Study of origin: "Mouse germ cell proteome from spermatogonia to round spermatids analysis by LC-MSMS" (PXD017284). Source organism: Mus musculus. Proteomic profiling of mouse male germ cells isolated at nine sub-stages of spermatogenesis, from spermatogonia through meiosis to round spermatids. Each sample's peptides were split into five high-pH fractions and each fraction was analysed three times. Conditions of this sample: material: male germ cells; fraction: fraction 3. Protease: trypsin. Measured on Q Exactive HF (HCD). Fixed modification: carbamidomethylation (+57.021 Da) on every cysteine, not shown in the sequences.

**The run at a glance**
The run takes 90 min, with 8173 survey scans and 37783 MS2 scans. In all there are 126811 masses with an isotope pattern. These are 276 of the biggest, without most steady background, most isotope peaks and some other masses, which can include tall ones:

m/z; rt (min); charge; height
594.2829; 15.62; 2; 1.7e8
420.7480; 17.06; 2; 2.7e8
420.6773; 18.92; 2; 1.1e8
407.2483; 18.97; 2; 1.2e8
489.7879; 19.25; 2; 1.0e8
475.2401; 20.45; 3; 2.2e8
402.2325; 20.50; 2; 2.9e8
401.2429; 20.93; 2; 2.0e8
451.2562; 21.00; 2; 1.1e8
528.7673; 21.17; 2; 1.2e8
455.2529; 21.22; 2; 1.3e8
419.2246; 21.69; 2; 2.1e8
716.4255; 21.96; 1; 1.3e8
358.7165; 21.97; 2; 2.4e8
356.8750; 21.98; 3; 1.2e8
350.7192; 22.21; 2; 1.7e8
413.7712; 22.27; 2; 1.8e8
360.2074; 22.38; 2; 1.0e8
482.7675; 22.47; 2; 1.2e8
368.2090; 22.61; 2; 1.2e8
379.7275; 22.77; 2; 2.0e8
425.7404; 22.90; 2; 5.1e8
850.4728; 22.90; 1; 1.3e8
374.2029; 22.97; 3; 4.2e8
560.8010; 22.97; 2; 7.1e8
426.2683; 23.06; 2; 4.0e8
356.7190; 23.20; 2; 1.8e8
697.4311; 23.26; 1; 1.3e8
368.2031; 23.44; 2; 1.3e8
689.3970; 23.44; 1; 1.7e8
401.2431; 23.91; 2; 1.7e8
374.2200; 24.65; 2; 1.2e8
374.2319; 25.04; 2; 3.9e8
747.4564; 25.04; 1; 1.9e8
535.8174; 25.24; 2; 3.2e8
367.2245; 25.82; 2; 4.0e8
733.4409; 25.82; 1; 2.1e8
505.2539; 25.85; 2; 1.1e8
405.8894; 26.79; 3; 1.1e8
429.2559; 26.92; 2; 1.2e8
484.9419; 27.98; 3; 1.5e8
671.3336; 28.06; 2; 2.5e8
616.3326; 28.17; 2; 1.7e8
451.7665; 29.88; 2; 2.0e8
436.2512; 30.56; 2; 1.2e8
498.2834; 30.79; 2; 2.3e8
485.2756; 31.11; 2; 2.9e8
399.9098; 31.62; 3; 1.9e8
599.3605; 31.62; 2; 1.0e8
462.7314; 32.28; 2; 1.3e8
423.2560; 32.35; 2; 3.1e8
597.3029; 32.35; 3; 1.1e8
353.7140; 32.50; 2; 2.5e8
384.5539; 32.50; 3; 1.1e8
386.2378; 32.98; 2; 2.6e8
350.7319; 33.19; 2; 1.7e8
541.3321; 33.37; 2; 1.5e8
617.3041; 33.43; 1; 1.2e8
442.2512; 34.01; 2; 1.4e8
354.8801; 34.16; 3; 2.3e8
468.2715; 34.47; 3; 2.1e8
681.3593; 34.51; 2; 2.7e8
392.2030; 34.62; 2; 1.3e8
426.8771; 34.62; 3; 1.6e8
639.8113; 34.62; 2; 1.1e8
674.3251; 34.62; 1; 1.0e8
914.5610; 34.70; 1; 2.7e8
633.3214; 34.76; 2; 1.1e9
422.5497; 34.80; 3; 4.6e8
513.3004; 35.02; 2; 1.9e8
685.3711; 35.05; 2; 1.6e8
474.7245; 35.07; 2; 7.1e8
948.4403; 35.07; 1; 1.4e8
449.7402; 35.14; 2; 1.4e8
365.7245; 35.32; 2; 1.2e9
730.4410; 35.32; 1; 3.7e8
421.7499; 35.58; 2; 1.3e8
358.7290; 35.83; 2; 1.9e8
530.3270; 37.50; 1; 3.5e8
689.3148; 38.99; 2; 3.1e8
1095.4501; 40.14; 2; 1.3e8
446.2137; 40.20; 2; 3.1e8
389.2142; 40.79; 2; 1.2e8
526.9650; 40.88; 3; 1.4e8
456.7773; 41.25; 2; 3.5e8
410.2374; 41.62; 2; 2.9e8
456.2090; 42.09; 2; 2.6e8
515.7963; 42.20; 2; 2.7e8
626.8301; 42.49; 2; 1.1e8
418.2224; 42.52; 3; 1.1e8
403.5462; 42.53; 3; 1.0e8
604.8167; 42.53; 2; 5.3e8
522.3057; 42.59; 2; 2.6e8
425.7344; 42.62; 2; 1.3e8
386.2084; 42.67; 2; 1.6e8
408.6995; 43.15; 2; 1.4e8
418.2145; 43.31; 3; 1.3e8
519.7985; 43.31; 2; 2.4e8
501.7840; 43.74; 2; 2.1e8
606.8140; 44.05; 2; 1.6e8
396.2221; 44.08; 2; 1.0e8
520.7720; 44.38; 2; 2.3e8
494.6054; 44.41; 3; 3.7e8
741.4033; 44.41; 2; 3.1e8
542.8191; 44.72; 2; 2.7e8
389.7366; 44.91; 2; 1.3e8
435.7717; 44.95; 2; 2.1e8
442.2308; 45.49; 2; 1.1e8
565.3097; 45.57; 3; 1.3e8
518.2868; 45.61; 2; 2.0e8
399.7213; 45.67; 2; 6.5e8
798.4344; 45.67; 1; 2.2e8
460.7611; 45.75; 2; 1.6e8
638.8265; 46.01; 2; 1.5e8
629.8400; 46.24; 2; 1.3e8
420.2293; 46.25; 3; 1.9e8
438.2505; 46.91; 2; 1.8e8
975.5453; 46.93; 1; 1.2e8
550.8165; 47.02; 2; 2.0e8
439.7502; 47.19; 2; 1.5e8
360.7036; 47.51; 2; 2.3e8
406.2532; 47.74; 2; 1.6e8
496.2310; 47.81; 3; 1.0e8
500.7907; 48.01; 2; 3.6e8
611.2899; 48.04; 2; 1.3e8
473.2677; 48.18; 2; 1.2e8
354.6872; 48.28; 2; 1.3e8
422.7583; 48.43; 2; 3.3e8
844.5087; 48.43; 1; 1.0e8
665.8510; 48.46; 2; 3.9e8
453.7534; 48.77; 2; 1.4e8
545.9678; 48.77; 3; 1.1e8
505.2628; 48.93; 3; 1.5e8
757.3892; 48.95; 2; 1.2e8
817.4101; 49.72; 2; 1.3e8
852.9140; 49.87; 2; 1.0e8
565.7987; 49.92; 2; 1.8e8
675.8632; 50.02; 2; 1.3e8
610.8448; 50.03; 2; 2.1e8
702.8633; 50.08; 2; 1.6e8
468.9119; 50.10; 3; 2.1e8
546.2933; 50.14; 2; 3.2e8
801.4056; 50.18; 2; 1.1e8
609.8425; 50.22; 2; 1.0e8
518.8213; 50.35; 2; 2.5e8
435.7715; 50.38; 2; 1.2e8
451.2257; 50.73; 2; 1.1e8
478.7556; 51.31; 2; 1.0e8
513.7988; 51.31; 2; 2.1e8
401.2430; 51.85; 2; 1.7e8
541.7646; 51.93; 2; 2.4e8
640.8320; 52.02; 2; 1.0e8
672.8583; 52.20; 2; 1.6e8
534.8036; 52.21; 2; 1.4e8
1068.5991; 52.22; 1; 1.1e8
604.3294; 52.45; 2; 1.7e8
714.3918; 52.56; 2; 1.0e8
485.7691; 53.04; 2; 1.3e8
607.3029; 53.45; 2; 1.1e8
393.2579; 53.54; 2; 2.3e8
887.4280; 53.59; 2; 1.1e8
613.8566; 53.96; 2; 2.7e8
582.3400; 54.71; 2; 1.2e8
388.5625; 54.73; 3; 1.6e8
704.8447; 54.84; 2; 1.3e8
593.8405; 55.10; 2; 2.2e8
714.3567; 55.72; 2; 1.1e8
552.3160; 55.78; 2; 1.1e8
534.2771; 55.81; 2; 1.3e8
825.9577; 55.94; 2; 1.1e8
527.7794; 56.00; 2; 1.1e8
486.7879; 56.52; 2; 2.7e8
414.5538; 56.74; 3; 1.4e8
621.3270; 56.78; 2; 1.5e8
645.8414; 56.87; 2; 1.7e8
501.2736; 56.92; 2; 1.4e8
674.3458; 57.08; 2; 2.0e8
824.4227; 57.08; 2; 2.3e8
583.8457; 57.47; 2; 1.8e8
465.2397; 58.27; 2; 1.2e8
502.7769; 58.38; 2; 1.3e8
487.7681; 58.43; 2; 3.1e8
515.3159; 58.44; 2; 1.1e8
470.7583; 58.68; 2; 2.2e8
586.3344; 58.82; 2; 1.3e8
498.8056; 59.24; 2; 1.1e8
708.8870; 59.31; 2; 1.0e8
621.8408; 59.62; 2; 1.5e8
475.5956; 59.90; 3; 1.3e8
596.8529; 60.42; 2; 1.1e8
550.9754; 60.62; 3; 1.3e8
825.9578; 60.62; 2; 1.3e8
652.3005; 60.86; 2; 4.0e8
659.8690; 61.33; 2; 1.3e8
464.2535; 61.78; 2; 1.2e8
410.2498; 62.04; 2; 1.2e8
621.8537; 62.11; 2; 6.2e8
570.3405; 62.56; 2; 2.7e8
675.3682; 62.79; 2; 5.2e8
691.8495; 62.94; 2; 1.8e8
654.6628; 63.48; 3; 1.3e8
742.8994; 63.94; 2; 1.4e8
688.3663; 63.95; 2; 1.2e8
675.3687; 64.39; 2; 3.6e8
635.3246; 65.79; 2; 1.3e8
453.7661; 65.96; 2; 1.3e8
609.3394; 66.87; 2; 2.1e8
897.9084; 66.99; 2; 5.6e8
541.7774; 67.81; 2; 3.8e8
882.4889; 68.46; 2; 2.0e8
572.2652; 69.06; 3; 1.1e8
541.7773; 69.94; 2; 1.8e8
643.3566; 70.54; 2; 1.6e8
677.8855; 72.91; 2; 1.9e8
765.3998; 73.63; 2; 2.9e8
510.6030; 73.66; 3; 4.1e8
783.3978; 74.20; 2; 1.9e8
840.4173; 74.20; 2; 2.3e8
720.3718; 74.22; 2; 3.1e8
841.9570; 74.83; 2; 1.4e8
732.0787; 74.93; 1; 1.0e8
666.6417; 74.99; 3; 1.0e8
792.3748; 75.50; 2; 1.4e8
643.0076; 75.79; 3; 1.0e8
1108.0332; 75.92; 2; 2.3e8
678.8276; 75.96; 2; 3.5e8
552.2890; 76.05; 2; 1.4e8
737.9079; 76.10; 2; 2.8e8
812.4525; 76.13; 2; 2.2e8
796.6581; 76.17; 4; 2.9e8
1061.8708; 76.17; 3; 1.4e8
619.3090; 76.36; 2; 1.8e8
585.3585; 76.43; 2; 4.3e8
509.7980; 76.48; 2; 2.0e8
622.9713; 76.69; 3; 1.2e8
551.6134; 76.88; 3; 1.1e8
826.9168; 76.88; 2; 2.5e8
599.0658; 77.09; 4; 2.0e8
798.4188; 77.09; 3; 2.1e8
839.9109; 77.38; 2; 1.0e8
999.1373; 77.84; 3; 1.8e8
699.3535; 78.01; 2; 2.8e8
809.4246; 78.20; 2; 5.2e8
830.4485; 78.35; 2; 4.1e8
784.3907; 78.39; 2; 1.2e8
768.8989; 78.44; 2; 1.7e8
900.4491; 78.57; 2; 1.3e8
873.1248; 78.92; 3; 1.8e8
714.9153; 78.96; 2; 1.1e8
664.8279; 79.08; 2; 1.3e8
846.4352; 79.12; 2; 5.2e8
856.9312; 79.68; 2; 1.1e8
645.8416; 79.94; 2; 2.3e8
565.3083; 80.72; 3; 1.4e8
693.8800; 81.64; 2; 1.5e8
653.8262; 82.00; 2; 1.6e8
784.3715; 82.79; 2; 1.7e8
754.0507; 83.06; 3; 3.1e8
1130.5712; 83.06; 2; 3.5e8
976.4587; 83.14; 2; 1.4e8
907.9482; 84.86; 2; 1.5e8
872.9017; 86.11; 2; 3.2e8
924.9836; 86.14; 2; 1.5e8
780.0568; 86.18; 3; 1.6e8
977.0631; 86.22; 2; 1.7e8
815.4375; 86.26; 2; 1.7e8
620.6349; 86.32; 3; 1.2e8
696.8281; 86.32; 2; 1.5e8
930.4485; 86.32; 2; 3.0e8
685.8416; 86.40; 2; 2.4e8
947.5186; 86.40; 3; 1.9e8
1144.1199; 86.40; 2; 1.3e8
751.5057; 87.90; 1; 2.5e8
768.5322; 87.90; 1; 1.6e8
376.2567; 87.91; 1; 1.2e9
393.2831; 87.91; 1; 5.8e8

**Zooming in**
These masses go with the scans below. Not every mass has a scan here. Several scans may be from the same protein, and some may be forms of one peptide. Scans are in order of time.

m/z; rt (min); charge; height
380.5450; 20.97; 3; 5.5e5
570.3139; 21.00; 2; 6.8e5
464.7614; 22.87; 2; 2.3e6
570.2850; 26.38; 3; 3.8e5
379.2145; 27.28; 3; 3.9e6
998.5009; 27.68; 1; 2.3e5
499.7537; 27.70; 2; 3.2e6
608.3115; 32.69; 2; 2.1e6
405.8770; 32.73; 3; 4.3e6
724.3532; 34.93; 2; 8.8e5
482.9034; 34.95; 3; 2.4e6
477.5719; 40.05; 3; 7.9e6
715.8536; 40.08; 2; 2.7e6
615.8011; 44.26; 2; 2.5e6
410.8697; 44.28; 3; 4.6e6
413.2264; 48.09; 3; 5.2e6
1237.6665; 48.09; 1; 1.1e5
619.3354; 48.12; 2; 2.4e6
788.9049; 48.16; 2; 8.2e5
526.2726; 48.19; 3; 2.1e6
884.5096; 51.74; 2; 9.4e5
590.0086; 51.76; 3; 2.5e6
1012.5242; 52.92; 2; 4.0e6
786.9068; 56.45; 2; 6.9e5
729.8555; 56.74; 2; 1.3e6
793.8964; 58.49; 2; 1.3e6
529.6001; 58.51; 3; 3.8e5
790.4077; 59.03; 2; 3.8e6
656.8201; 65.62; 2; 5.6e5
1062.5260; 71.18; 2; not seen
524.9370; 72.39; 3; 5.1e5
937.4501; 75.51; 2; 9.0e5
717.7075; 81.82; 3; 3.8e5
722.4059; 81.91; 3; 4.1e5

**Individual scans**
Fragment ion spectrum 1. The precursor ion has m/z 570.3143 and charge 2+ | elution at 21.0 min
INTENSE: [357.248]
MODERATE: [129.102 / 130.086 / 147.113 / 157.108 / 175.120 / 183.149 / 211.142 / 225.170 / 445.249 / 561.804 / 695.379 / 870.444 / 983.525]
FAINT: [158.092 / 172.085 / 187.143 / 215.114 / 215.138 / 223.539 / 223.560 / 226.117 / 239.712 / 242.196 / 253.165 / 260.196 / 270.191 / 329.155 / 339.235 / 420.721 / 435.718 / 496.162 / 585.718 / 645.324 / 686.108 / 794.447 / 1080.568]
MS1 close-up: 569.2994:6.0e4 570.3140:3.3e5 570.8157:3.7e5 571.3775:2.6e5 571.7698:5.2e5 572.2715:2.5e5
Assignments:
m/z 175.120: y1 +R
m/z 445.249: y5
m/z 645.324: y7 +AE
m/z 870.444: y9 +PQ
m/z 435.718: y9(2+)
m/z 983.525: y10 +L
m/z 270.191: b2 +RL
m/z 695.379: b6
m/z 794.447: b7 +V
m/z 157.108: y1-18
m/z 158.092: y1-17
m/z 215.114: y2-17
m/z 329.155: y4-17
m/z 253.165: b2-17
m/z 242.196: a2
m/z 561.804: prec-17(2+)
Putative peptide: RLPQAEVGGGR, 0.99

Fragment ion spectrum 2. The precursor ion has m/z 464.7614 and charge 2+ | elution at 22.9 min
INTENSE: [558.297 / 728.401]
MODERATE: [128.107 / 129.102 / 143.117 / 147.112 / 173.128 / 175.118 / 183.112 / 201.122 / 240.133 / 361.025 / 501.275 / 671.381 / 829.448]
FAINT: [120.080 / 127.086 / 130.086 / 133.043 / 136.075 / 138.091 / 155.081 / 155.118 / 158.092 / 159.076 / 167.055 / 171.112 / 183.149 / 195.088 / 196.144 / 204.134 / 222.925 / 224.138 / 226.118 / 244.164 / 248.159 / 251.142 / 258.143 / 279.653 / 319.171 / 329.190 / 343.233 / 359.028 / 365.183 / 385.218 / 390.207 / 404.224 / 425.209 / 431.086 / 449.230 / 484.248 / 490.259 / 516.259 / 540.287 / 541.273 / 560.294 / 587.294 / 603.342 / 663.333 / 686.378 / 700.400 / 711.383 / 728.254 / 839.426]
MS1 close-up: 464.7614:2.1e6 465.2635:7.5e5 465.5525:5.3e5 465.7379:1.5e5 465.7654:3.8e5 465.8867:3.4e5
Assignments:
m/z 175.118: y1 +R
m/z 404.224: y4 +SAA
m/z 501.275: y5 +P
m/z 251.142: y5(2+)
m/z 558.297: y6 +G
m/z 279.653: y6(2+)
m/z 671.381: y7 +I
m/z 728.401: y8 +G
m/z 829.448: y9 +T
m/z 201.122: b2 +VT
m/z 258.143: b3 +G
m/z 158.092: y1-17
m/z 484.248: y5-17
m/z 540.287: y6-18
m/z 541.273: y6-17
m/z 183.112: b2-18
m/z 240.133: b3-18
m/z 173.128: a2
m/z 127.086: int. GP-28
m/z 143.117: int. GI-28
m/z 155.081: int. GP
m/z 159.076: int. TG
m/z 171.112: int. GI
Putative peptide: VTGIGPSAAR, 0.99
Another precursor seems to contribute: RDLMACAQTGSGK, charge 3, m/z 465.55; its peaks: y1 147.112, y2 204.134, b3 385.218, y5 449.230, b4 516.259, b5 587.294

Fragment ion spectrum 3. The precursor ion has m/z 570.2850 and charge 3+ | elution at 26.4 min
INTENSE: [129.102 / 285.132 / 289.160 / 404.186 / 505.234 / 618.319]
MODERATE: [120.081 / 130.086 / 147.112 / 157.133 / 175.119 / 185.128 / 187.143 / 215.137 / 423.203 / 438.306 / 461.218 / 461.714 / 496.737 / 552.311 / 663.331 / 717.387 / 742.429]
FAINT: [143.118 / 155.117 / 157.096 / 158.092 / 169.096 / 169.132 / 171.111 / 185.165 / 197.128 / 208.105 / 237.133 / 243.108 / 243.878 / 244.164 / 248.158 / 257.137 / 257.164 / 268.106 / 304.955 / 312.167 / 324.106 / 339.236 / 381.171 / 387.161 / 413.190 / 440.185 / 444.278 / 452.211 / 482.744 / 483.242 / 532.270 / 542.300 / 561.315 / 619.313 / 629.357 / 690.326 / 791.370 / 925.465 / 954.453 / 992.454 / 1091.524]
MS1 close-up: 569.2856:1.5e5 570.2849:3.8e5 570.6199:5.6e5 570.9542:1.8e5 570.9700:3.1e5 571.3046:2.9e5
Assignments:
m/z 175.119: y1 +R
m/z 289.160: y3 +GG
m/z 404.186: y4 +N[Deamidated]
m/z 505.234: y5 +T
m/z 618.319: y6 +I
m/z 717.387: y7 +V
m/z 285.132: b2 +FH
m/z 413.190: b3 +Q
m/z 663.331: b5 +LH
m/z 461.218: b8(2+) +GSN
m/z 992.454: b9 +A
m/z 496.737: b9(2+)
m/z 1091.524: b10 +V
m/z 158.092: y1-17
m/z 387.161: y4-17
m/z 452.211: b8-18(2+)
m/z 257.137: a2
m/z 143.118: int. AV-28
m/z 171.111: int. AV
m/z 187.143: int. IT-28
m/z 197.128: int. IT-18
m/z 215.137: int. IT
m/z 120.081: imm. F
Putative peptide: FHQLHGSNAVITN[Deamidated]GGR, 0.99

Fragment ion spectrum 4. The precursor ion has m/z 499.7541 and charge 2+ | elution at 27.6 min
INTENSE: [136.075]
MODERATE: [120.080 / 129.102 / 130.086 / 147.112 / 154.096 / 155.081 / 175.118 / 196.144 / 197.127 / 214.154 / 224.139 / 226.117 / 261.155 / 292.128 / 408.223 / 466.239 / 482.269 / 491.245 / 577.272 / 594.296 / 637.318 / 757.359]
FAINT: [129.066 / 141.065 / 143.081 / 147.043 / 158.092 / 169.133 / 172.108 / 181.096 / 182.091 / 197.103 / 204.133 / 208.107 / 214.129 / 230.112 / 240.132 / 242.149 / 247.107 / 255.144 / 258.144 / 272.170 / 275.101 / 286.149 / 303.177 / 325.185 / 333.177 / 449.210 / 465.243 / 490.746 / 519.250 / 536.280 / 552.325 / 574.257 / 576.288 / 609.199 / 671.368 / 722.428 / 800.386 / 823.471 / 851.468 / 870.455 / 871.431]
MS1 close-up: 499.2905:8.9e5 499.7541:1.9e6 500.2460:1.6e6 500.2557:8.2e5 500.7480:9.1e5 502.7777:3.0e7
Assignments:
m/z 175.118: y1 +R
m/z 303.177: y2 +Q
m/z 466.239: y3 +Y
m/z 594.296: y4 +Q
m/z 757.359: y5 +Y
m/z 242.149: b2 +QL
m/z 158.092: y1-17
m/z 286.149: y2-17
m/z 449.210: y3-17
m/z 576.288: y4-18
m/z 577.272: y4-17
m/z 224.139: b2-18
m/z 214.154: a2
m/z 490.746: prec-18(2+)
m/z 491.245: prec-17(2+)
m/z 292.128: int. YQ
m/z 136.075: imm. Y
Putative peptide: QLYQYQR, 0.99
Another precursor seems to contribute: GRLPQLGEK, charge 2, m/z 499.29; its peaks: y1 147.112, b2 214.129, y3 333.177, b5 552.325, y6 671.368, b7 722.428, b8 851.468

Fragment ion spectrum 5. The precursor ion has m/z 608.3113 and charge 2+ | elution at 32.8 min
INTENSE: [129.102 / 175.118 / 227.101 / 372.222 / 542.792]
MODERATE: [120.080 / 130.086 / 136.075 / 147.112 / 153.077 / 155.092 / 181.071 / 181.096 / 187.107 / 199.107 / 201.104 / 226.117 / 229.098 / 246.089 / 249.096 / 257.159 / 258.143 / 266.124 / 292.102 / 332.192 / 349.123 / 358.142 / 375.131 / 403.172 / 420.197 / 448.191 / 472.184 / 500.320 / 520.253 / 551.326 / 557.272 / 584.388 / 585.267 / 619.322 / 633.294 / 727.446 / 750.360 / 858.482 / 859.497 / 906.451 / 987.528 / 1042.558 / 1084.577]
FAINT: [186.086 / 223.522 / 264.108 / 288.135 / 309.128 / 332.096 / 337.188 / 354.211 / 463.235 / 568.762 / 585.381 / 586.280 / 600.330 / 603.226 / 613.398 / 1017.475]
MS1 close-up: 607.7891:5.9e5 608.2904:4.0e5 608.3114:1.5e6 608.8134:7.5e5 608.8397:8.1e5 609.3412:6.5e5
Assignments:
m/z 147.112: y1 +K
m/z 372.222: y3 +PQ
m/z 500.320: y4 +K
m/z 613.398: y5 +I
m/z 727.446: y6 +N
m/z 858.482: y7 +M
m/z 987.528: y8 +E
m/z 1084.577: y9 +P
m/z 542.792: y9(2+)
m/z 229.098: b2 +MP
m/z 358.142: b3 +E
m/z 603.226: b5 +MN
m/z 129.102: y1-18
m/z 130.086: y1-17
m/z 257.159: y2-18
m/z 258.143: y2-17
m/z 354.211: y3-18
m/z 201.104: a2
m/z 375.131: int. EMN
m/z 472.184: int. PEMN
m/z 585.267: int. PEMNI
Putative peptide: MPEMNIKPQK, 0.99

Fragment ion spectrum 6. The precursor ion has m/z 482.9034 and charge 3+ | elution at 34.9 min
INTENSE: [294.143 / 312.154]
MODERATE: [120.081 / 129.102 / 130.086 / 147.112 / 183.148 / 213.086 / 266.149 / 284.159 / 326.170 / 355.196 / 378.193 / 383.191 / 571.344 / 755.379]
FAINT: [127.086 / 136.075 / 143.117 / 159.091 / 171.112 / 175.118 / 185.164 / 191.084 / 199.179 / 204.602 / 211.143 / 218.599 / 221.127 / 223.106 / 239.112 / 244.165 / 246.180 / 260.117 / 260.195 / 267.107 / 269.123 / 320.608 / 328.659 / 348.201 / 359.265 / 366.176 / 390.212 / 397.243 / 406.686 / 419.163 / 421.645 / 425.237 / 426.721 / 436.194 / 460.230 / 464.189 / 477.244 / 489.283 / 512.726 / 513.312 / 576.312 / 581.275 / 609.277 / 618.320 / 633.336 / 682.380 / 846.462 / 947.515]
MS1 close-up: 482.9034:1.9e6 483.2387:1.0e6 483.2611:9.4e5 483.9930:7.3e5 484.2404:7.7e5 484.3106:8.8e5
Assignments:
m/z 147.112: y1 +K
m/z 246.180: y2 +V
m/z 359.265: y3 +L
m/z 571.344: y5 +PD
m/z 846.462: y7 +FQ
m/z 947.515: y8 +T
m/z 129.102: y1-18
m/z 130.086: y1-17
m/z 682.380: y6-17
m/z 436.194: b5-64
m/z 191.084: a2
m/z 120.081: imm. F
Putative peptide: M[Oxidation]ASGHTFQPDLVK, 0.99

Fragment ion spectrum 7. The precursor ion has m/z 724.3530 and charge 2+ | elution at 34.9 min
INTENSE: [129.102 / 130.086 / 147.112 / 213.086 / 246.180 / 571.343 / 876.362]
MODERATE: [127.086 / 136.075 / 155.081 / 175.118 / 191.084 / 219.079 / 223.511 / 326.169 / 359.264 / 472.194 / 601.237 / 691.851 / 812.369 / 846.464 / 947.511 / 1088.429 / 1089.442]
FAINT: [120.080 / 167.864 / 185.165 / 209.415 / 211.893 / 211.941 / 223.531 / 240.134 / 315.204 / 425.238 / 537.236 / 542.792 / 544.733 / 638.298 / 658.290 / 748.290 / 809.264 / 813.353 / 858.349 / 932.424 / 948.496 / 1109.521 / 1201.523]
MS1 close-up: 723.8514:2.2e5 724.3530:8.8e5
Assignments:
m/z 147.112: y1 +K
m/z 246.180: y2 +V
m/z 359.264: y3 +L
m/z 571.343: y5 +PD
m/z 846.464: y7 +FQ
m/z 947.511: y8 +T
m/z 542.792: y9(2+) +H
m/z 219.079: b2 +M[Oxidation]A
m/z 601.237: b6
m/z 876.362: b8 +FQ
m/z 1088.429: b10 +PD
m/z 544.733: b10(2+)
m/z 1201.523: b11 +L
m/z 129.102: y1-18
m/z 130.086: y1-17
m/z 155.081: b2-64
m/z 537.236: b6-64
m/z 812.369: b8-64
m/z 858.349: b8-18
m/z 191.084: a2
m/z 691.851: prec-64(2+)
m/z 213.086: int. PD
m/z 326.169: int. PDL
m/z 425.238: int. PDLV
m/z 120.080: imm. F
Putative peptide: M[Oxidation]ASGHTFQPDLVK at M+1, 0.99

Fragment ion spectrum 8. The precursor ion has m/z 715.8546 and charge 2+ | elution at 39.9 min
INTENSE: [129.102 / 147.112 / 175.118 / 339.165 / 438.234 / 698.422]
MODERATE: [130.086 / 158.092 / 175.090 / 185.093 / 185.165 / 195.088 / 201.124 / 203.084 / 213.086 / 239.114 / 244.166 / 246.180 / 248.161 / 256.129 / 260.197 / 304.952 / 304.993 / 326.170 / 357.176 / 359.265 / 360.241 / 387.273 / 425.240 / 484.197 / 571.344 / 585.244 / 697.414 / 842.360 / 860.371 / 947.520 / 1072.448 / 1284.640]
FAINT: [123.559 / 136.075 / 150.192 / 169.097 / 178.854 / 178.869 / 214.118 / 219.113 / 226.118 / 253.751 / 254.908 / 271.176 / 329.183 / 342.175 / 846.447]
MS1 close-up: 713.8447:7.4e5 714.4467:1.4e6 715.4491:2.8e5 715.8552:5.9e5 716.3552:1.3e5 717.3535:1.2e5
Relative to scan 6, this peptide measures about 15.99 Da lighter. Recurring here: that scan's y1, y2, y3, y5 and y8.
Assignments:
m/z 147.112: y1 +K
m/z 246.180: y2 +V
m/z 359.265: y3 +L
m/z 571.344: y5 +PD
m/z 947.520: y8 +TFQ
m/z 203.084: b2 +MA
m/z 484.197: b5 +SGH
m/z 585.244: b6 +T
m/z 860.371: b8 +FQ
m/z 1072.448: b10 +PD
m/z 129.102: y1-18
m/z 130.086: y1-17
m/z 842.360: b8-18
m/z 175.090: a2
m/z 326.170: int. PDL
m/z 425.240: int. PDLV
Putative peptide: MASGHTFQPDLVK, 0.99

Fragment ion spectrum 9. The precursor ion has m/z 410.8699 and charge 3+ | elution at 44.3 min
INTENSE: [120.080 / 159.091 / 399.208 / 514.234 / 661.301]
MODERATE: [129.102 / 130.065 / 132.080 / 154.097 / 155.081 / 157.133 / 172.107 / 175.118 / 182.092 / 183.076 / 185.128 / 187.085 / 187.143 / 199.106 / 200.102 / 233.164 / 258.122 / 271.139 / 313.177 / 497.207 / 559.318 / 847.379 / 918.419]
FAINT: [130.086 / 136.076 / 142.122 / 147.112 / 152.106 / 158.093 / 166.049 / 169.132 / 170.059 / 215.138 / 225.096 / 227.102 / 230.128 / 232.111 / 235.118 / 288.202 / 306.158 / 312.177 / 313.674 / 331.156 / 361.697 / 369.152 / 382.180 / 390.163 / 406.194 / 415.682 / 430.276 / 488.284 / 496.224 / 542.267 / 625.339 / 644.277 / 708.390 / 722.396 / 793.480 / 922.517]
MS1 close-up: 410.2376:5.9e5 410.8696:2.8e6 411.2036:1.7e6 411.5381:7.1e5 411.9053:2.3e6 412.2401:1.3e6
Assignments:
m/z 175.118: y1 +R
m/z 312.177: y2 +H
m/z 399.208: y3 +S
m/z 514.234: y4 +N[Deamidated]
m/z 661.301: y5 +F
m/z 331.156: y5(2+)
m/z 847.379: y6 +W
m/z 918.419: y7 +A
m/z 185.128: b2 +LA
m/z 158.093: y1-17
m/z 382.180: y3-17
m/z 496.224: y4-18
m/z 497.207: y4-17
m/z 644.277: y5-17
m/z 415.682: y6-17(2+)
m/z 157.133: a2
m/z 172.107: int. AQ-28
m/z 200.102: int. AQ
m/z 225.096: int. SH
m/z 230.128: int. AW-28
m/z 258.122: int. AW
m/z 271.139: int. AQA
m/z 120.080: imm. F
m/z 159.091: imm. W
Putative peptide: LAQAWFN[Deamidated]SHR, 0.99

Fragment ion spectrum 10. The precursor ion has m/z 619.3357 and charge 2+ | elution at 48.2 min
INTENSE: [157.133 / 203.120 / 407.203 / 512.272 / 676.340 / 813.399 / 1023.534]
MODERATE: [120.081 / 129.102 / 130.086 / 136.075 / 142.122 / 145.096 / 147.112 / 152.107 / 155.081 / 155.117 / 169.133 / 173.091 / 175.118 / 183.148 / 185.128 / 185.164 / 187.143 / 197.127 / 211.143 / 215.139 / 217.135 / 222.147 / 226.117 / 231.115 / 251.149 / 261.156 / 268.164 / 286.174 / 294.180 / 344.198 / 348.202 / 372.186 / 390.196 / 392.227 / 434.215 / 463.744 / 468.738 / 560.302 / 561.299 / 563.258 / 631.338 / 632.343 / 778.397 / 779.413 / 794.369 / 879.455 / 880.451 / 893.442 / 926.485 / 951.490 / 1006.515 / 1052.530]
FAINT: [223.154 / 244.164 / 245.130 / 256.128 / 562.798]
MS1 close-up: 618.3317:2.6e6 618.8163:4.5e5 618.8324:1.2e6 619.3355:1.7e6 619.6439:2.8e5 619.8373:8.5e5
Assignments:
m/z 175.118: y1 +R
m/z 434.215: y3 +MQ
m/z 563.258: y4 +E
m/z 676.340: y5 +L
m/z 813.399: y6 +H
m/z 407.203: y6(2+)
m/z 926.485: y7 +L
m/z 463.744: y7(2+)
m/z 1023.534: y8 +P
m/z 512.272: y8(2+)
m/z 562.798: y9(2+) +T
m/z 215.139: b2 +LT
m/z 1006.515: y8-17
m/z 197.127: b2-18
m/z 294.180: b3-18
m/z 187.143: a2
m/z 348.202: int. PLH
Putative peptide: LTPLHLEMQR, 0.99

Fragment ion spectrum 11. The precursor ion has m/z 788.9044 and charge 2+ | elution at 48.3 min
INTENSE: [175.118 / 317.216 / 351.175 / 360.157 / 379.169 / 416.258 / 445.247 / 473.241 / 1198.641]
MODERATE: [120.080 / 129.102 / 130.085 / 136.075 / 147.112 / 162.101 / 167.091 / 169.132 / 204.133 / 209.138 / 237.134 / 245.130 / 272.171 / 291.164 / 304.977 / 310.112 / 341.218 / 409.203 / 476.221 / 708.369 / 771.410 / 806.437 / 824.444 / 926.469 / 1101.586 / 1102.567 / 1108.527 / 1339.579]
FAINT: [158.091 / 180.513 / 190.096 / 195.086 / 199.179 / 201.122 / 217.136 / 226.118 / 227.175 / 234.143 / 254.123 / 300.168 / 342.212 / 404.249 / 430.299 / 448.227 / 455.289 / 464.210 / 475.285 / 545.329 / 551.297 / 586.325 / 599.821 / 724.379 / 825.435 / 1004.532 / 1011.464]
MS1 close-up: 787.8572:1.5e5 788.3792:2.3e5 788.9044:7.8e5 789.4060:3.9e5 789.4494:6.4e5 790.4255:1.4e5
Assignments:
m/z 147.112: y1 +K
m/z 234.143: y2 +S
m/z 291.164: y3 +G
m/z 404.249: y4 +L
m/z 475.285: y5 +A
m/z 1004.532: y10
m/z 1101.586: y11 +P
m/z 551.297: y11(2+)
m/z 1198.641: y12 +P
m/z 599.821: y12(2+)
m/z 379.169: b4
m/z 476.221: b5 +P
m/z 129.102: y1-18
m/z 130.085: y1-17
m/z 351.175: a4
m/z 448.227: a5
m/z 464.210: int. PPPGD
m/z 120.080: imm. F
Putative peptide: PSGHPPPGDFIALGSK, 0.99

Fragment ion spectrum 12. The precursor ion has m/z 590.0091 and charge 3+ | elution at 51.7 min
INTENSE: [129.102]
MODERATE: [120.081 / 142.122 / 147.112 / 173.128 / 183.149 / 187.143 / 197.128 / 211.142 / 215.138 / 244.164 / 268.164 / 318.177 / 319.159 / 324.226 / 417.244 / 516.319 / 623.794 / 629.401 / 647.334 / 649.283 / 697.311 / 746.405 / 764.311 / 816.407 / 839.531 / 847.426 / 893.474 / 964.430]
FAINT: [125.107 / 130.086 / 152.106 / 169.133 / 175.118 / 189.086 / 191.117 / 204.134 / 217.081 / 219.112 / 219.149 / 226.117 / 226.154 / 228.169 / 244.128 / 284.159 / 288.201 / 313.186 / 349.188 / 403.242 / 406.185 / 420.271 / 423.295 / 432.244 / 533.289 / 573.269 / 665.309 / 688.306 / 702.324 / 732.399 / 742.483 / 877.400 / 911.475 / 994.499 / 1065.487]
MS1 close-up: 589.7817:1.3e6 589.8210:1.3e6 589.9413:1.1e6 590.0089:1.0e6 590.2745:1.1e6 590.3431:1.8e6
Assignments:
m/z 147.112: y1 +K
m/z 318.177: y3 +GN
m/z 417.244: y4 +V
m/z 516.319: y5 +V
m/z 629.401: y6 +L
m/z 742.483: y7 +L
m/z 839.531: y8 +P
m/z 420.271: y8(2+)
m/z 228.169: b2 +VK
m/z 688.306: b6
m/z 816.407: b7 +K
m/z 129.102: y1-18
m/z 130.086: y1-17
m/z 244.128: y2-17
m/z 211.142: b2-17
m/z 911.475: b8-18
m/z 324.226: int. IPL
m/z 423.295: int. PLLV
Putative peptide: VKSEEDKIPLLVVGNK, 0.99
Another precursor seems to contribute: RVFITDDFHDM[Oxidation]MPK, charge 3, m/z 589.94; its peaks: y2 244.164, b3 403.242, b6 732.399, b7 847.426, b8 994.499

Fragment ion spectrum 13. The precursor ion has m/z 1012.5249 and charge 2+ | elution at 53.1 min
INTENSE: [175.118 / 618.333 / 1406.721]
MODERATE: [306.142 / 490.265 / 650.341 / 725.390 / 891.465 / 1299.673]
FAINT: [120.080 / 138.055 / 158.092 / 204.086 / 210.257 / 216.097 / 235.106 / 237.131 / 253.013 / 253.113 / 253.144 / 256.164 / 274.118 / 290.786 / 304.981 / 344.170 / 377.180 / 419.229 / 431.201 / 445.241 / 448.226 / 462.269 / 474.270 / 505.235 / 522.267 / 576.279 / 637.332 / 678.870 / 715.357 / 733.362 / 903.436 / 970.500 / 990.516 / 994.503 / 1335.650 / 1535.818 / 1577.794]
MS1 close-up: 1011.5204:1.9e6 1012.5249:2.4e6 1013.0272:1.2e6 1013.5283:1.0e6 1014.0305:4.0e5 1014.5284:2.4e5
Assignments:
m/z 175.118: y1 +R
m/z 448.226: y3 +SW
m/z 618.333: y5 +AV
m/z 733.362: y6 +N[Deamidated]
m/z 1299.673: y12
m/z 650.341: y12(2+)
m/z 891.465: y17(2+)
m/z 725.390: b7
m/z 1406.721: b14
m/z 158.092: y1-17
m/z 344.170: y2-17
m/z 431.201: y3-17
m/z 274.118: int. SW
Putative peptide: LETGAPRPPATVTN[Deamidated]AVSWR, 0.90

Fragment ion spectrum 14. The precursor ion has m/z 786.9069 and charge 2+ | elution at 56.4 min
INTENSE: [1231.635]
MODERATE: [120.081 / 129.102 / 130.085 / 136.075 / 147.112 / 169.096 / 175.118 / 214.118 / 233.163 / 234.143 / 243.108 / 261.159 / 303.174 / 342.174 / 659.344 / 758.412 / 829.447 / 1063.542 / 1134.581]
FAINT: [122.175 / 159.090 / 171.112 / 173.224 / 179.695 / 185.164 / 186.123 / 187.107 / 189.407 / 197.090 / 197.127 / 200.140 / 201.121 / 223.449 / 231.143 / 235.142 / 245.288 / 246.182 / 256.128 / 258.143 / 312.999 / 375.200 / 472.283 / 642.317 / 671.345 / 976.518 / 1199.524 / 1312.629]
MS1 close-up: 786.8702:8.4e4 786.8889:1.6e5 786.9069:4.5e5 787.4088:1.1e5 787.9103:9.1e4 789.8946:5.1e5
Assignments:
m/z 175.118: y1 +R
m/z 303.174: y3 +GA
m/z 659.344: y6 +QLN[Deamidated]
m/z 758.412: y7 +V
m/z 829.447: y8 +A
m/z 976.518: y9 +F
m/z 1063.542: y10 +S
m/z 1134.581: y11 +A
m/z 1231.635: y12 +P
m/z 214.118: b2 +VN
m/z 342.174: b3 +Q
m/z 642.317: y6-17
m/z 671.345: y13-18(2+)
m/z 197.090: b2-17
m/z 186.123: a2
m/z 169.096: int. PA
m/z 171.112: int. AV
m/z 243.108: int. NQ
m/z 256.128: int. PAS
m/z 120.081: imm. F
Putative peptide: VNQPASFAVQLN[Deamidated]GAR, 0.99

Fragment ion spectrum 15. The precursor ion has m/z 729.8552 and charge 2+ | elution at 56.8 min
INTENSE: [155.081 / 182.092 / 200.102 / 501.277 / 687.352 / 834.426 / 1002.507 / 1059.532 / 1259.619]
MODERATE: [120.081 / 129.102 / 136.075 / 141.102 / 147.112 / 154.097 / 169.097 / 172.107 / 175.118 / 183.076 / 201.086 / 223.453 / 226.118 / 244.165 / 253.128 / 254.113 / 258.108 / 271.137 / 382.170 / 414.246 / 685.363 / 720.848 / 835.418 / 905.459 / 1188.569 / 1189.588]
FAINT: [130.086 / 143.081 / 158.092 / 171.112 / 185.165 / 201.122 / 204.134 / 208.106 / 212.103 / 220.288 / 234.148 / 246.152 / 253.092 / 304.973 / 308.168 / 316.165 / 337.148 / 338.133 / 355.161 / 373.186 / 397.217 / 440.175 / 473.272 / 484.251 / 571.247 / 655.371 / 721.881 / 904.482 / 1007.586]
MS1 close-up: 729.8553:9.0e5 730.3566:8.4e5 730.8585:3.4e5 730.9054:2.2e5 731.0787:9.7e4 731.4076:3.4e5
Assignments:
m/z 175.118: y1 +R
m/z 246.152: y2 +A
m/z 414.246: y4 +PA
m/z 501.277: y5 +S
m/z 687.352: y6 +W
m/z 834.426: y7 +F
m/z 905.459: y8 +A
m/z 1002.507: y9 +P
m/z 1059.532: y10 +G
m/z 1188.569: y11 +E
m/z 1259.619: y12 +A
m/z 200.102: b2 +QA
m/z 271.137: b3 +A
m/z 158.092: y1-17
m/z 397.217: y4-17
m/z 484.251: y5-17
m/z 182.092: b2-18
m/z 183.076: b2-17
m/z 253.128: b3-18
m/z 254.113: b3-17
m/z 382.170: b4-18
m/z 440.175: b5-17
m/z 172.107: a2
m/z 720.848: prec-18(2+)
m/z 141.102: int. PA-28
m/z 143.081: int. AA
m/z 155.081: int. GP
m/z 169.097: int. PA
m/z 201.086: int. AE
m/z 226.118: int. GPA
m/z 258.108: int. AEG
m/z 316.165: int. PAF
m/z 355.161: int. AEGP
m/z 373.186: int. GPAF
m/z 120.081: imm. F
Putative peptide: QAAEGPAFWSPAAR, 0.99

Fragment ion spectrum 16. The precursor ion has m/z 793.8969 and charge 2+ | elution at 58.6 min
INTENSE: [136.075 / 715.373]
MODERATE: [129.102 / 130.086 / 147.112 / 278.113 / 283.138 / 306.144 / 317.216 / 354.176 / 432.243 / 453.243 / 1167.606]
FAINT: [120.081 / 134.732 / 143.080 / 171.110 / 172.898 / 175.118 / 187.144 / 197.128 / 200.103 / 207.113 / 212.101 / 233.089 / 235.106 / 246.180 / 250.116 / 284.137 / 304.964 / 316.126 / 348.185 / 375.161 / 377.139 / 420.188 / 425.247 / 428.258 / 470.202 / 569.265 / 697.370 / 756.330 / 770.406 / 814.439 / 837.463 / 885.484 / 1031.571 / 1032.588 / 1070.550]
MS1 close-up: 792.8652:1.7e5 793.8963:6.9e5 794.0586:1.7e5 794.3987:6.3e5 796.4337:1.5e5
Assignments:
m/z 147.112: y1 +K
m/z 246.180: y2 +V
m/z 317.216: y3 +A
m/z 432.243: y4 +N[Deamidated]
m/z 715.373: y6 +PW
m/z 814.439: y7 +V
m/z 885.484: y8 +A
m/z 1070.550: y10 +GQ
m/z 1167.606: y11 +P
m/z 143.080: b2 +AA
m/z 306.144: b3 +Y
m/z 420.188: b4 +N
m/z 129.102: y1-18
m/z 130.086: y1-17
m/z 756.330: b8-17
m/z 171.110: int. AV
m/z 197.128: int. VP
m/z 200.103: int. QA
m/z 207.113: int. AY-28
m/z 212.101: int. NP
m/z 235.106: int. AY
m/z 250.116: int. YN-28
m/z 278.113: int. YN
m/z 283.138: int. PGQ
m/z 284.137: int. PW
m/z 354.176: int. PGQA
m/z 453.243: int. PGQAV
m/z 470.202: int. PWN[Deamidated]A
m/z 569.265: int. PWN[Deamidated]AV
m/z 136.075: imm. Y
Putative peptide: AAYNPGQAVPWN[Deamidated]AVK, 0.99

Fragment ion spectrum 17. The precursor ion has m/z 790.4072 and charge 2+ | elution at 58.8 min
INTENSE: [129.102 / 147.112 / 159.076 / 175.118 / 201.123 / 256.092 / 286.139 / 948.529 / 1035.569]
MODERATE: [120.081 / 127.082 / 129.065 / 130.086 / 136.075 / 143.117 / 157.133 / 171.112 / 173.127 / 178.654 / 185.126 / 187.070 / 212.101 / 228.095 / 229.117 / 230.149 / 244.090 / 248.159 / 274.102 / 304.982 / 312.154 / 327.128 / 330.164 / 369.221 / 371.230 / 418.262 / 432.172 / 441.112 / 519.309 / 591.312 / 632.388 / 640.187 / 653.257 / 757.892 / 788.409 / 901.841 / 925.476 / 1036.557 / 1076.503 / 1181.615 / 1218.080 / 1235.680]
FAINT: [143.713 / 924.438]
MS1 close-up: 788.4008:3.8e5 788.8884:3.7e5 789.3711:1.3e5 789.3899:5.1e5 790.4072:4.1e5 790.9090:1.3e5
Assignments:
m/z 147.112: y1 +K
m/z 248.159: y2 +T
m/z 418.262: y4 +GL
m/z 519.309: y5 +T
m/z 632.388: y6 +L
m/z 948.529: y10
m/z 1035.569: y11 +S
m/z 1235.680: y13 +SL
m/z 187.070: b2 +DA
m/z 274.102: b3 +S
m/z 432.172: b5 +AS
m/z 129.102: y1-18
m/z 130.086: y1-17
m/z 230.149: y2-18
m/z 256.092: b3-18
m/z 327.128: b4-18
m/z 159.076: a2
Putative peptide: DASASLSGTSALTGLTK, 0.99

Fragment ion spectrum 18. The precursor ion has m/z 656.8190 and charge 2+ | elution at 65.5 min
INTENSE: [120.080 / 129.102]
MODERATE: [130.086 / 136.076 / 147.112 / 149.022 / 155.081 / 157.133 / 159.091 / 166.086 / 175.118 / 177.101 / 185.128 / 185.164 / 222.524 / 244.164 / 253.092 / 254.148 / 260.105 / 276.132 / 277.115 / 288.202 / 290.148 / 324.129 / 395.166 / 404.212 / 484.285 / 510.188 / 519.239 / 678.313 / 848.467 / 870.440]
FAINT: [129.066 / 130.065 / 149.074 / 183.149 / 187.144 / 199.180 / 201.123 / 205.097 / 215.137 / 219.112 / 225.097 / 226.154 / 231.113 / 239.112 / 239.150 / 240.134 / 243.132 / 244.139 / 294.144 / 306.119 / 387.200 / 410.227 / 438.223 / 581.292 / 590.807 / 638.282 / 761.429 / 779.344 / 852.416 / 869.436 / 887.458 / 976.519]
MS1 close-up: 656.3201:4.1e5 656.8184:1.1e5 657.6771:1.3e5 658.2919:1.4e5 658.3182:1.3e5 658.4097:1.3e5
Assignments: none
Putative peptide: none found

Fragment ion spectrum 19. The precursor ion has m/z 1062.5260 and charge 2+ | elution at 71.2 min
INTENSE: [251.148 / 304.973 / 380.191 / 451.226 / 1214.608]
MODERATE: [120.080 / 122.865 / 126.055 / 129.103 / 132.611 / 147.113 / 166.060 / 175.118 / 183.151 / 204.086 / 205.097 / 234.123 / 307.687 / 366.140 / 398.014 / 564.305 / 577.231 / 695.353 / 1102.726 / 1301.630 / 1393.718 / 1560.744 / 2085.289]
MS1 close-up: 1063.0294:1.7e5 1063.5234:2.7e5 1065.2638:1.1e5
Assignments:
m/z 147.113: y1 +K
m/z 1214.608: y10
m/z 1301.630: y11 +S
m/z 1560.744: y13 +MQ
m/z 251.148: b2 +IH
m/z 380.191: b3 +E
m/z 451.226: b4 +A
m/z 564.305: b5 +I
m/z 695.353: b6 +M
m/z 129.103: y1-18
m/z 120.080: imm. F
Putative peptide: IHEAIMQSPPIHDFDVFK, 0.90

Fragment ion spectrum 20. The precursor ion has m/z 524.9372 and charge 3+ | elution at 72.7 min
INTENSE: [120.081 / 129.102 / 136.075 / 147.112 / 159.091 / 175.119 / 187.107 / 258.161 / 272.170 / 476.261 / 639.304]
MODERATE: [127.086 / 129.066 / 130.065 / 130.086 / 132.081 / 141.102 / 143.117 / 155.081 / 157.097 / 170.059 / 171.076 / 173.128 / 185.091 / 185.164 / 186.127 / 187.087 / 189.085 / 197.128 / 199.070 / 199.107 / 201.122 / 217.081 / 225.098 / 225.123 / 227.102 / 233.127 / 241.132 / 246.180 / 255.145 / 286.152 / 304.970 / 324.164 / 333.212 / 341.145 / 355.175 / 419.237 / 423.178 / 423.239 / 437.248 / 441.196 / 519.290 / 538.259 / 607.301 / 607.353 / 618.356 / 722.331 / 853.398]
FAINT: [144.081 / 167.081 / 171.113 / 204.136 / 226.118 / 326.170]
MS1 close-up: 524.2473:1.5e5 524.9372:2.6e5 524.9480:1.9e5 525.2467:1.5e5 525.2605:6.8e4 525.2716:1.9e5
Assignments:
m/z 147.112: y1 +K
m/z 246.180: y2 +V
m/z 333.212: y3 +S
m/z 519.290: y4 +W
m/z 618.356: y5 +V
m/z 286.152: b2 +WV
m/z 129.102: y1-18
m/z 130.086: y1-17
m/z 258.161: a2
m/z 159.091: imm. W
Putative peptide: WVPENSEIVWSVK, 0.99

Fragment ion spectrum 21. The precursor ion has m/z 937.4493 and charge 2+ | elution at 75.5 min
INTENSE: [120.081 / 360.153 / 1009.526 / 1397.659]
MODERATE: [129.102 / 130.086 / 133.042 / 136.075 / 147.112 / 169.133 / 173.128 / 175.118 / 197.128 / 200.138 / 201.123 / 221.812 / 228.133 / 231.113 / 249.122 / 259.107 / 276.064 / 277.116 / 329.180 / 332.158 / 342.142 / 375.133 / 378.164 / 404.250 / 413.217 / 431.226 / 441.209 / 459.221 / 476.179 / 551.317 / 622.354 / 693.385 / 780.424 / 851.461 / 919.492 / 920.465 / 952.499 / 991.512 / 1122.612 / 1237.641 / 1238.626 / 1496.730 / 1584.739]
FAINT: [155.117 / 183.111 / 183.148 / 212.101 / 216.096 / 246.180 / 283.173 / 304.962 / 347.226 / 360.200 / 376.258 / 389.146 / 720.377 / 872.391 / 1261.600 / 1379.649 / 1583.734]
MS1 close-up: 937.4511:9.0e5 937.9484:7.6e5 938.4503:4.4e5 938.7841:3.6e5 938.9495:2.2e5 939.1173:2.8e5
Assignments:
m/z 147.112: y1 +K
m/z 246.180: y2 +V
m/z 347.226: y3 +T
m/z 404.250: y4 +G
m/z 551.317: y5 +F
m/z 622.354: y6 +A
m/z 693.385: y7 +A
m/z 780.424: y8 +S
m/z 851.461: y9 +A
m/z 952.499: y10 +T
m/z 1009.526: y11 +G
m/z 1122.612: y12 +I
m/z 1237.641: y13 +D
m/z 1397.659: y14 +C
m/z 1496.730: y15 +V
m/z 277.116: b2 +EF
m/z 378.164: b3 +T
m/z 129.102: y1-18
m/z 130.086: y1-17
m/z 991.512: y11-18
m/z 1379.649: y14-18
m/z 259.107: b2-18
m/z 360.153: b3-18
m/z 459.221: b4-18
m/z 249.122: a2
m/z 173.128: int. TV-28
m/z 183.111: int. TV-18
m/z 201.123: int. TV
m/z 276.064: int. CD
m/z 375.133: int. VCD
m/z 389.146: int. CDI
m/z 476.179: int. TVCD
m/z 120.081: imm. F
m/z 133.042: imm. C(cam)
Putative peptide: EFTVCDIGTASAAFGTVK, 0.99

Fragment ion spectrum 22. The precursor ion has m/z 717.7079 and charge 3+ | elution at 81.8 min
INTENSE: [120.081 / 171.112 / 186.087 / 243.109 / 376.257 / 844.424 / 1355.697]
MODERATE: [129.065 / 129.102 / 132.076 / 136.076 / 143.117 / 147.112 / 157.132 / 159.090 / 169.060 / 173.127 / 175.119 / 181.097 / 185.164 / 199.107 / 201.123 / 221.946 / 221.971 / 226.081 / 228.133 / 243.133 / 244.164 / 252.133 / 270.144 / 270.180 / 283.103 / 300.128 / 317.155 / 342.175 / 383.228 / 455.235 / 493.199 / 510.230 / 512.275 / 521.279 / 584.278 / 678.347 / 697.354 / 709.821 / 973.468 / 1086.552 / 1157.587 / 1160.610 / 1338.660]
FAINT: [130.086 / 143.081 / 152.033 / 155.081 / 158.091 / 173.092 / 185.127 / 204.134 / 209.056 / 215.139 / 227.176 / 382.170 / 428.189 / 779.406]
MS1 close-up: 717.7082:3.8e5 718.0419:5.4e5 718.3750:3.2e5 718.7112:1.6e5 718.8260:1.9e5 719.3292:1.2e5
Assignments:
m/z 147.112: y1 +K
m/z 204.134: y2 +G
m/z 455.235: y4 +NH
m/z 844.424: y7 +FLE
m/z 973.468: y8 +E
m/z 1086.552: y9 +L
m/z 1157.587: y10 +A
m/z 1355.697: y12 +PT
m/z 678.347: y12(2+)
m/z 186.087: b2 +GQ
m/z 300.128: b3 +N
m/z 428.189: b4 +Q
m/z 584.278: b6 +VG
m/z 697.354: b7 +I
m/z 129.102: y1-18
m/z 130.086: y1-17
m/z 1338.660: y12-17
m/z 169.060: b2-17
m/z 283.103: b3-17
m/z 510.230: b5-17
m/z 779.406: b8-17
m/z 158.091: a2
m/z 143.117: int. GI-28
m/z 155.081: int. TA-18
m/z 157.132: int. AL-28
m/z 171.112: int. GI
m/z 173.092: int. TA
m/z 181.097: int. PT-18
m/z 185.127: int. AL
m/z 199.107: int. PT
m/z 215.139: int. LE-28
m/z 228.133: int. QV
m/z 243.109: int. QN
m/z 243.133: int. LE
m/z 252.133: int. PTA-18
m/z 270.144: int. PTA
m/z 270.180: int. VGI
m/z 342.175: int. NQV
m/z 383.228: int. PTAL
m/z 120.081: imm. F
Putative peptide: GQNQVGIVPTALEFLENHGK, 0.99

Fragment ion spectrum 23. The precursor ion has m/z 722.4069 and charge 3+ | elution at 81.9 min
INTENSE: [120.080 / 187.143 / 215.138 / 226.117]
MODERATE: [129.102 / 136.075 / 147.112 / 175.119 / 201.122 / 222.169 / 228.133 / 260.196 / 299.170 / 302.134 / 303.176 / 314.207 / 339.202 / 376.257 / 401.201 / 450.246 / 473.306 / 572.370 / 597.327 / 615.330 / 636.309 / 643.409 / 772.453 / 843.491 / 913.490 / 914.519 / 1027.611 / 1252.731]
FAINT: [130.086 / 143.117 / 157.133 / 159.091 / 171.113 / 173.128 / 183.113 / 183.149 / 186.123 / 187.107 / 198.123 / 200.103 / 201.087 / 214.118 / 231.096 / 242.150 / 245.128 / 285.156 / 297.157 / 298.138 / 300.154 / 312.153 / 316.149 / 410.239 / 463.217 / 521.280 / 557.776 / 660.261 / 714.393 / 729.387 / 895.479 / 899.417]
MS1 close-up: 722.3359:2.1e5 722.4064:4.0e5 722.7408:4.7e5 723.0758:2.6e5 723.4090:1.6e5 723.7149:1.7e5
Assignments:
m/z 147.112: y1 +K
m/z 260.196: y2 +I
m/z 473.306: y4 +NV
m/z 572.370: y5 +V
m/z 643.409: y6 +A
m/z 772.453: y7 +E
m/z 843.491: y8 +A
m/z 914.519: y9 +A
m/z 1027.611: y10 +L
m/z 1252.731: y12 +PQ
m/z 215.138: b2 +TL
m/z 314.207: b3 +V
m/z 615.330: b6 +TEA
m/z 714.393: b7 +V
m/z 913.490: b9 +QA
m/z 129.102: y1-18
m/z 130.086: y1-17
m/z 597.327: b6-18
m/z 895.479: b9-18
m/z 187.143: a2
m/z 143.117: int. AV-28
m/z 171.113: int. AV
m/z 173.128: int. VT-28
m/z 183.113: int. VT-18
m/z 186.123: int. VN-28
m/z 198.123: int. PQ-28
m/z 200.103: int. QA
m/z 201.087: int. EA
m/z 201.122: int. VT
m/z 214.118: int. VN
m/z 226.117: int. PQ
m/z 228.133: int. VQ
m/z 231.096: int. TE
m/z 242.150: int. QL
m/z 285.156: int. AVN
m/z 297.157: int. QAP
m/z 299.170: int. AVQ
m/z 300.154: int. EAV
m/z 302.134: int. TEA
m/z 339.202: int. PQL
m/z 401.201: int. VTEA
m/z 410.239: int. APQL
Putative peptide: TLVTEAVQAPQLAAEAVNVIK, 0.99

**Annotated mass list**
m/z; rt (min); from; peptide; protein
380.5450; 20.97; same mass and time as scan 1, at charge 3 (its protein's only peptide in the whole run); RLPQAEVGGGR; Eid2 (rests on one peptide)
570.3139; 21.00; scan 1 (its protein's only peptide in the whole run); RLPQAEVGGGR; Eid2 (rests on one peptide)
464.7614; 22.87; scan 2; VTGIGPSAAR; Polb
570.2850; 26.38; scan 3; FHQLHGSNAVITN[Deamidated]GGR; Neurl4
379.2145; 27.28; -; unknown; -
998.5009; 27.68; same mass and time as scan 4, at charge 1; QLYQYQR; Ints1
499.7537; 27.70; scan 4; QLYQYQR; Ints1
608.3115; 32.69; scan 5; MPEMNIKPQK; Ahnak
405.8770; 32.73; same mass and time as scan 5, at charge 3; MPEMNIKPQK; Ahnak
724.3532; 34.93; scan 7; M[Oxidation]ASGHTFQPDLVK at M+1; Aacs
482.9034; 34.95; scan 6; M[Oxidation]ASGHTFQPDLVK; Aacs
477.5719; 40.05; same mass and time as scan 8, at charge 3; MASGHTFQPDLVK; Aacs
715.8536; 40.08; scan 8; MASGHTFQPDLVK; Aacs
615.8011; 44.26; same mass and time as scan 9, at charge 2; LAQAWFN[Deamidated]SHR; Ccdc47
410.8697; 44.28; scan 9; LAQAWFN[Deamidated]SHR; Ccdc47
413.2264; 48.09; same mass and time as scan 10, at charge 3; LTPLHLEMQR; Ccar2
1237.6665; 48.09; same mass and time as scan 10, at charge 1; LTPLHLEMQR; Ccar2
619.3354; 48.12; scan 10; LTPLHLEMQR; Ccar2
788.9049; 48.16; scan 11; PSGHPPPGDFIALGSK; Ints1
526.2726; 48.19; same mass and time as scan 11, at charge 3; PSGHPPPGDFIALGSK; Ints1
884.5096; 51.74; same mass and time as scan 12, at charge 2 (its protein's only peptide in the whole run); VKSEEDKIPLLVVGNK; Ralb (rests on one peptide)
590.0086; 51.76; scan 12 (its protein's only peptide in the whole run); VKSEEDKIPLLVVGNK; Ralb (rests on one peptide)
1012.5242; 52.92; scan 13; LETGAPRPPATVTN[Deamidated]AVSWR; Ap1m1
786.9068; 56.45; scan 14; VNQPASFAVQLN[Deamidated]GAR; Flnc
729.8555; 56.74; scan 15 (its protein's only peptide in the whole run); QAAEGPAFWSPAAR; Tmed8 (rests on one peptide)
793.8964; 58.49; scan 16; AAYNPGQAVPWN[Deamidated]AVK; Ccar2
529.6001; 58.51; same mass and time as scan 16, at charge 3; AAYNPGQAVPWN[Deamidated]AVK; Ccar2
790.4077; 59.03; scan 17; DASASLSGTSALTGLTK; Ints1
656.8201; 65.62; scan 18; unknown; -
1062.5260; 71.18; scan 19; IHEAIMQSPPIHDFDVFK; Armt1
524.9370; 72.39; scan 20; WVPENSEIVWSVK; Ap1m1
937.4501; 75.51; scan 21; EFTVCDIGTASAAFGTVK; Nup160
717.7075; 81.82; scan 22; GQNQVGIVPTALEFLENHGK; Neurl4
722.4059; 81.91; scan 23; TLVTEAVQAPQLAAEAVNVIK; Dkc1

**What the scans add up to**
- Scans 3 and 22: 2 peptides of Neuralized-like protein 4 (Neurl4, Q5NCX5). These scans cover residues 721-736 and 1122-1141 of its 1563 residues.
- Scans 4, 11 and 17: 3 peptides of Integrator complex subunit 1 (Ints1, Q6P4S8). These scans cover residues 18-33, 60-76 and 1440-1446 of its 2195 residues.
- Scans 10 and 16: 2 peptides of Cell cycle and apoptosis regulator protein 2 (Ccar2, Q8VDP4). These scans cover residues 98-112 and 895-904 of its 922 residues.
- Scans 13 and 20: 2 peptides of AP-1 complex subunit mu-1 (Ap1m1, P35585). These scans cover residues 142-160 and 334-346 of its 423 residues.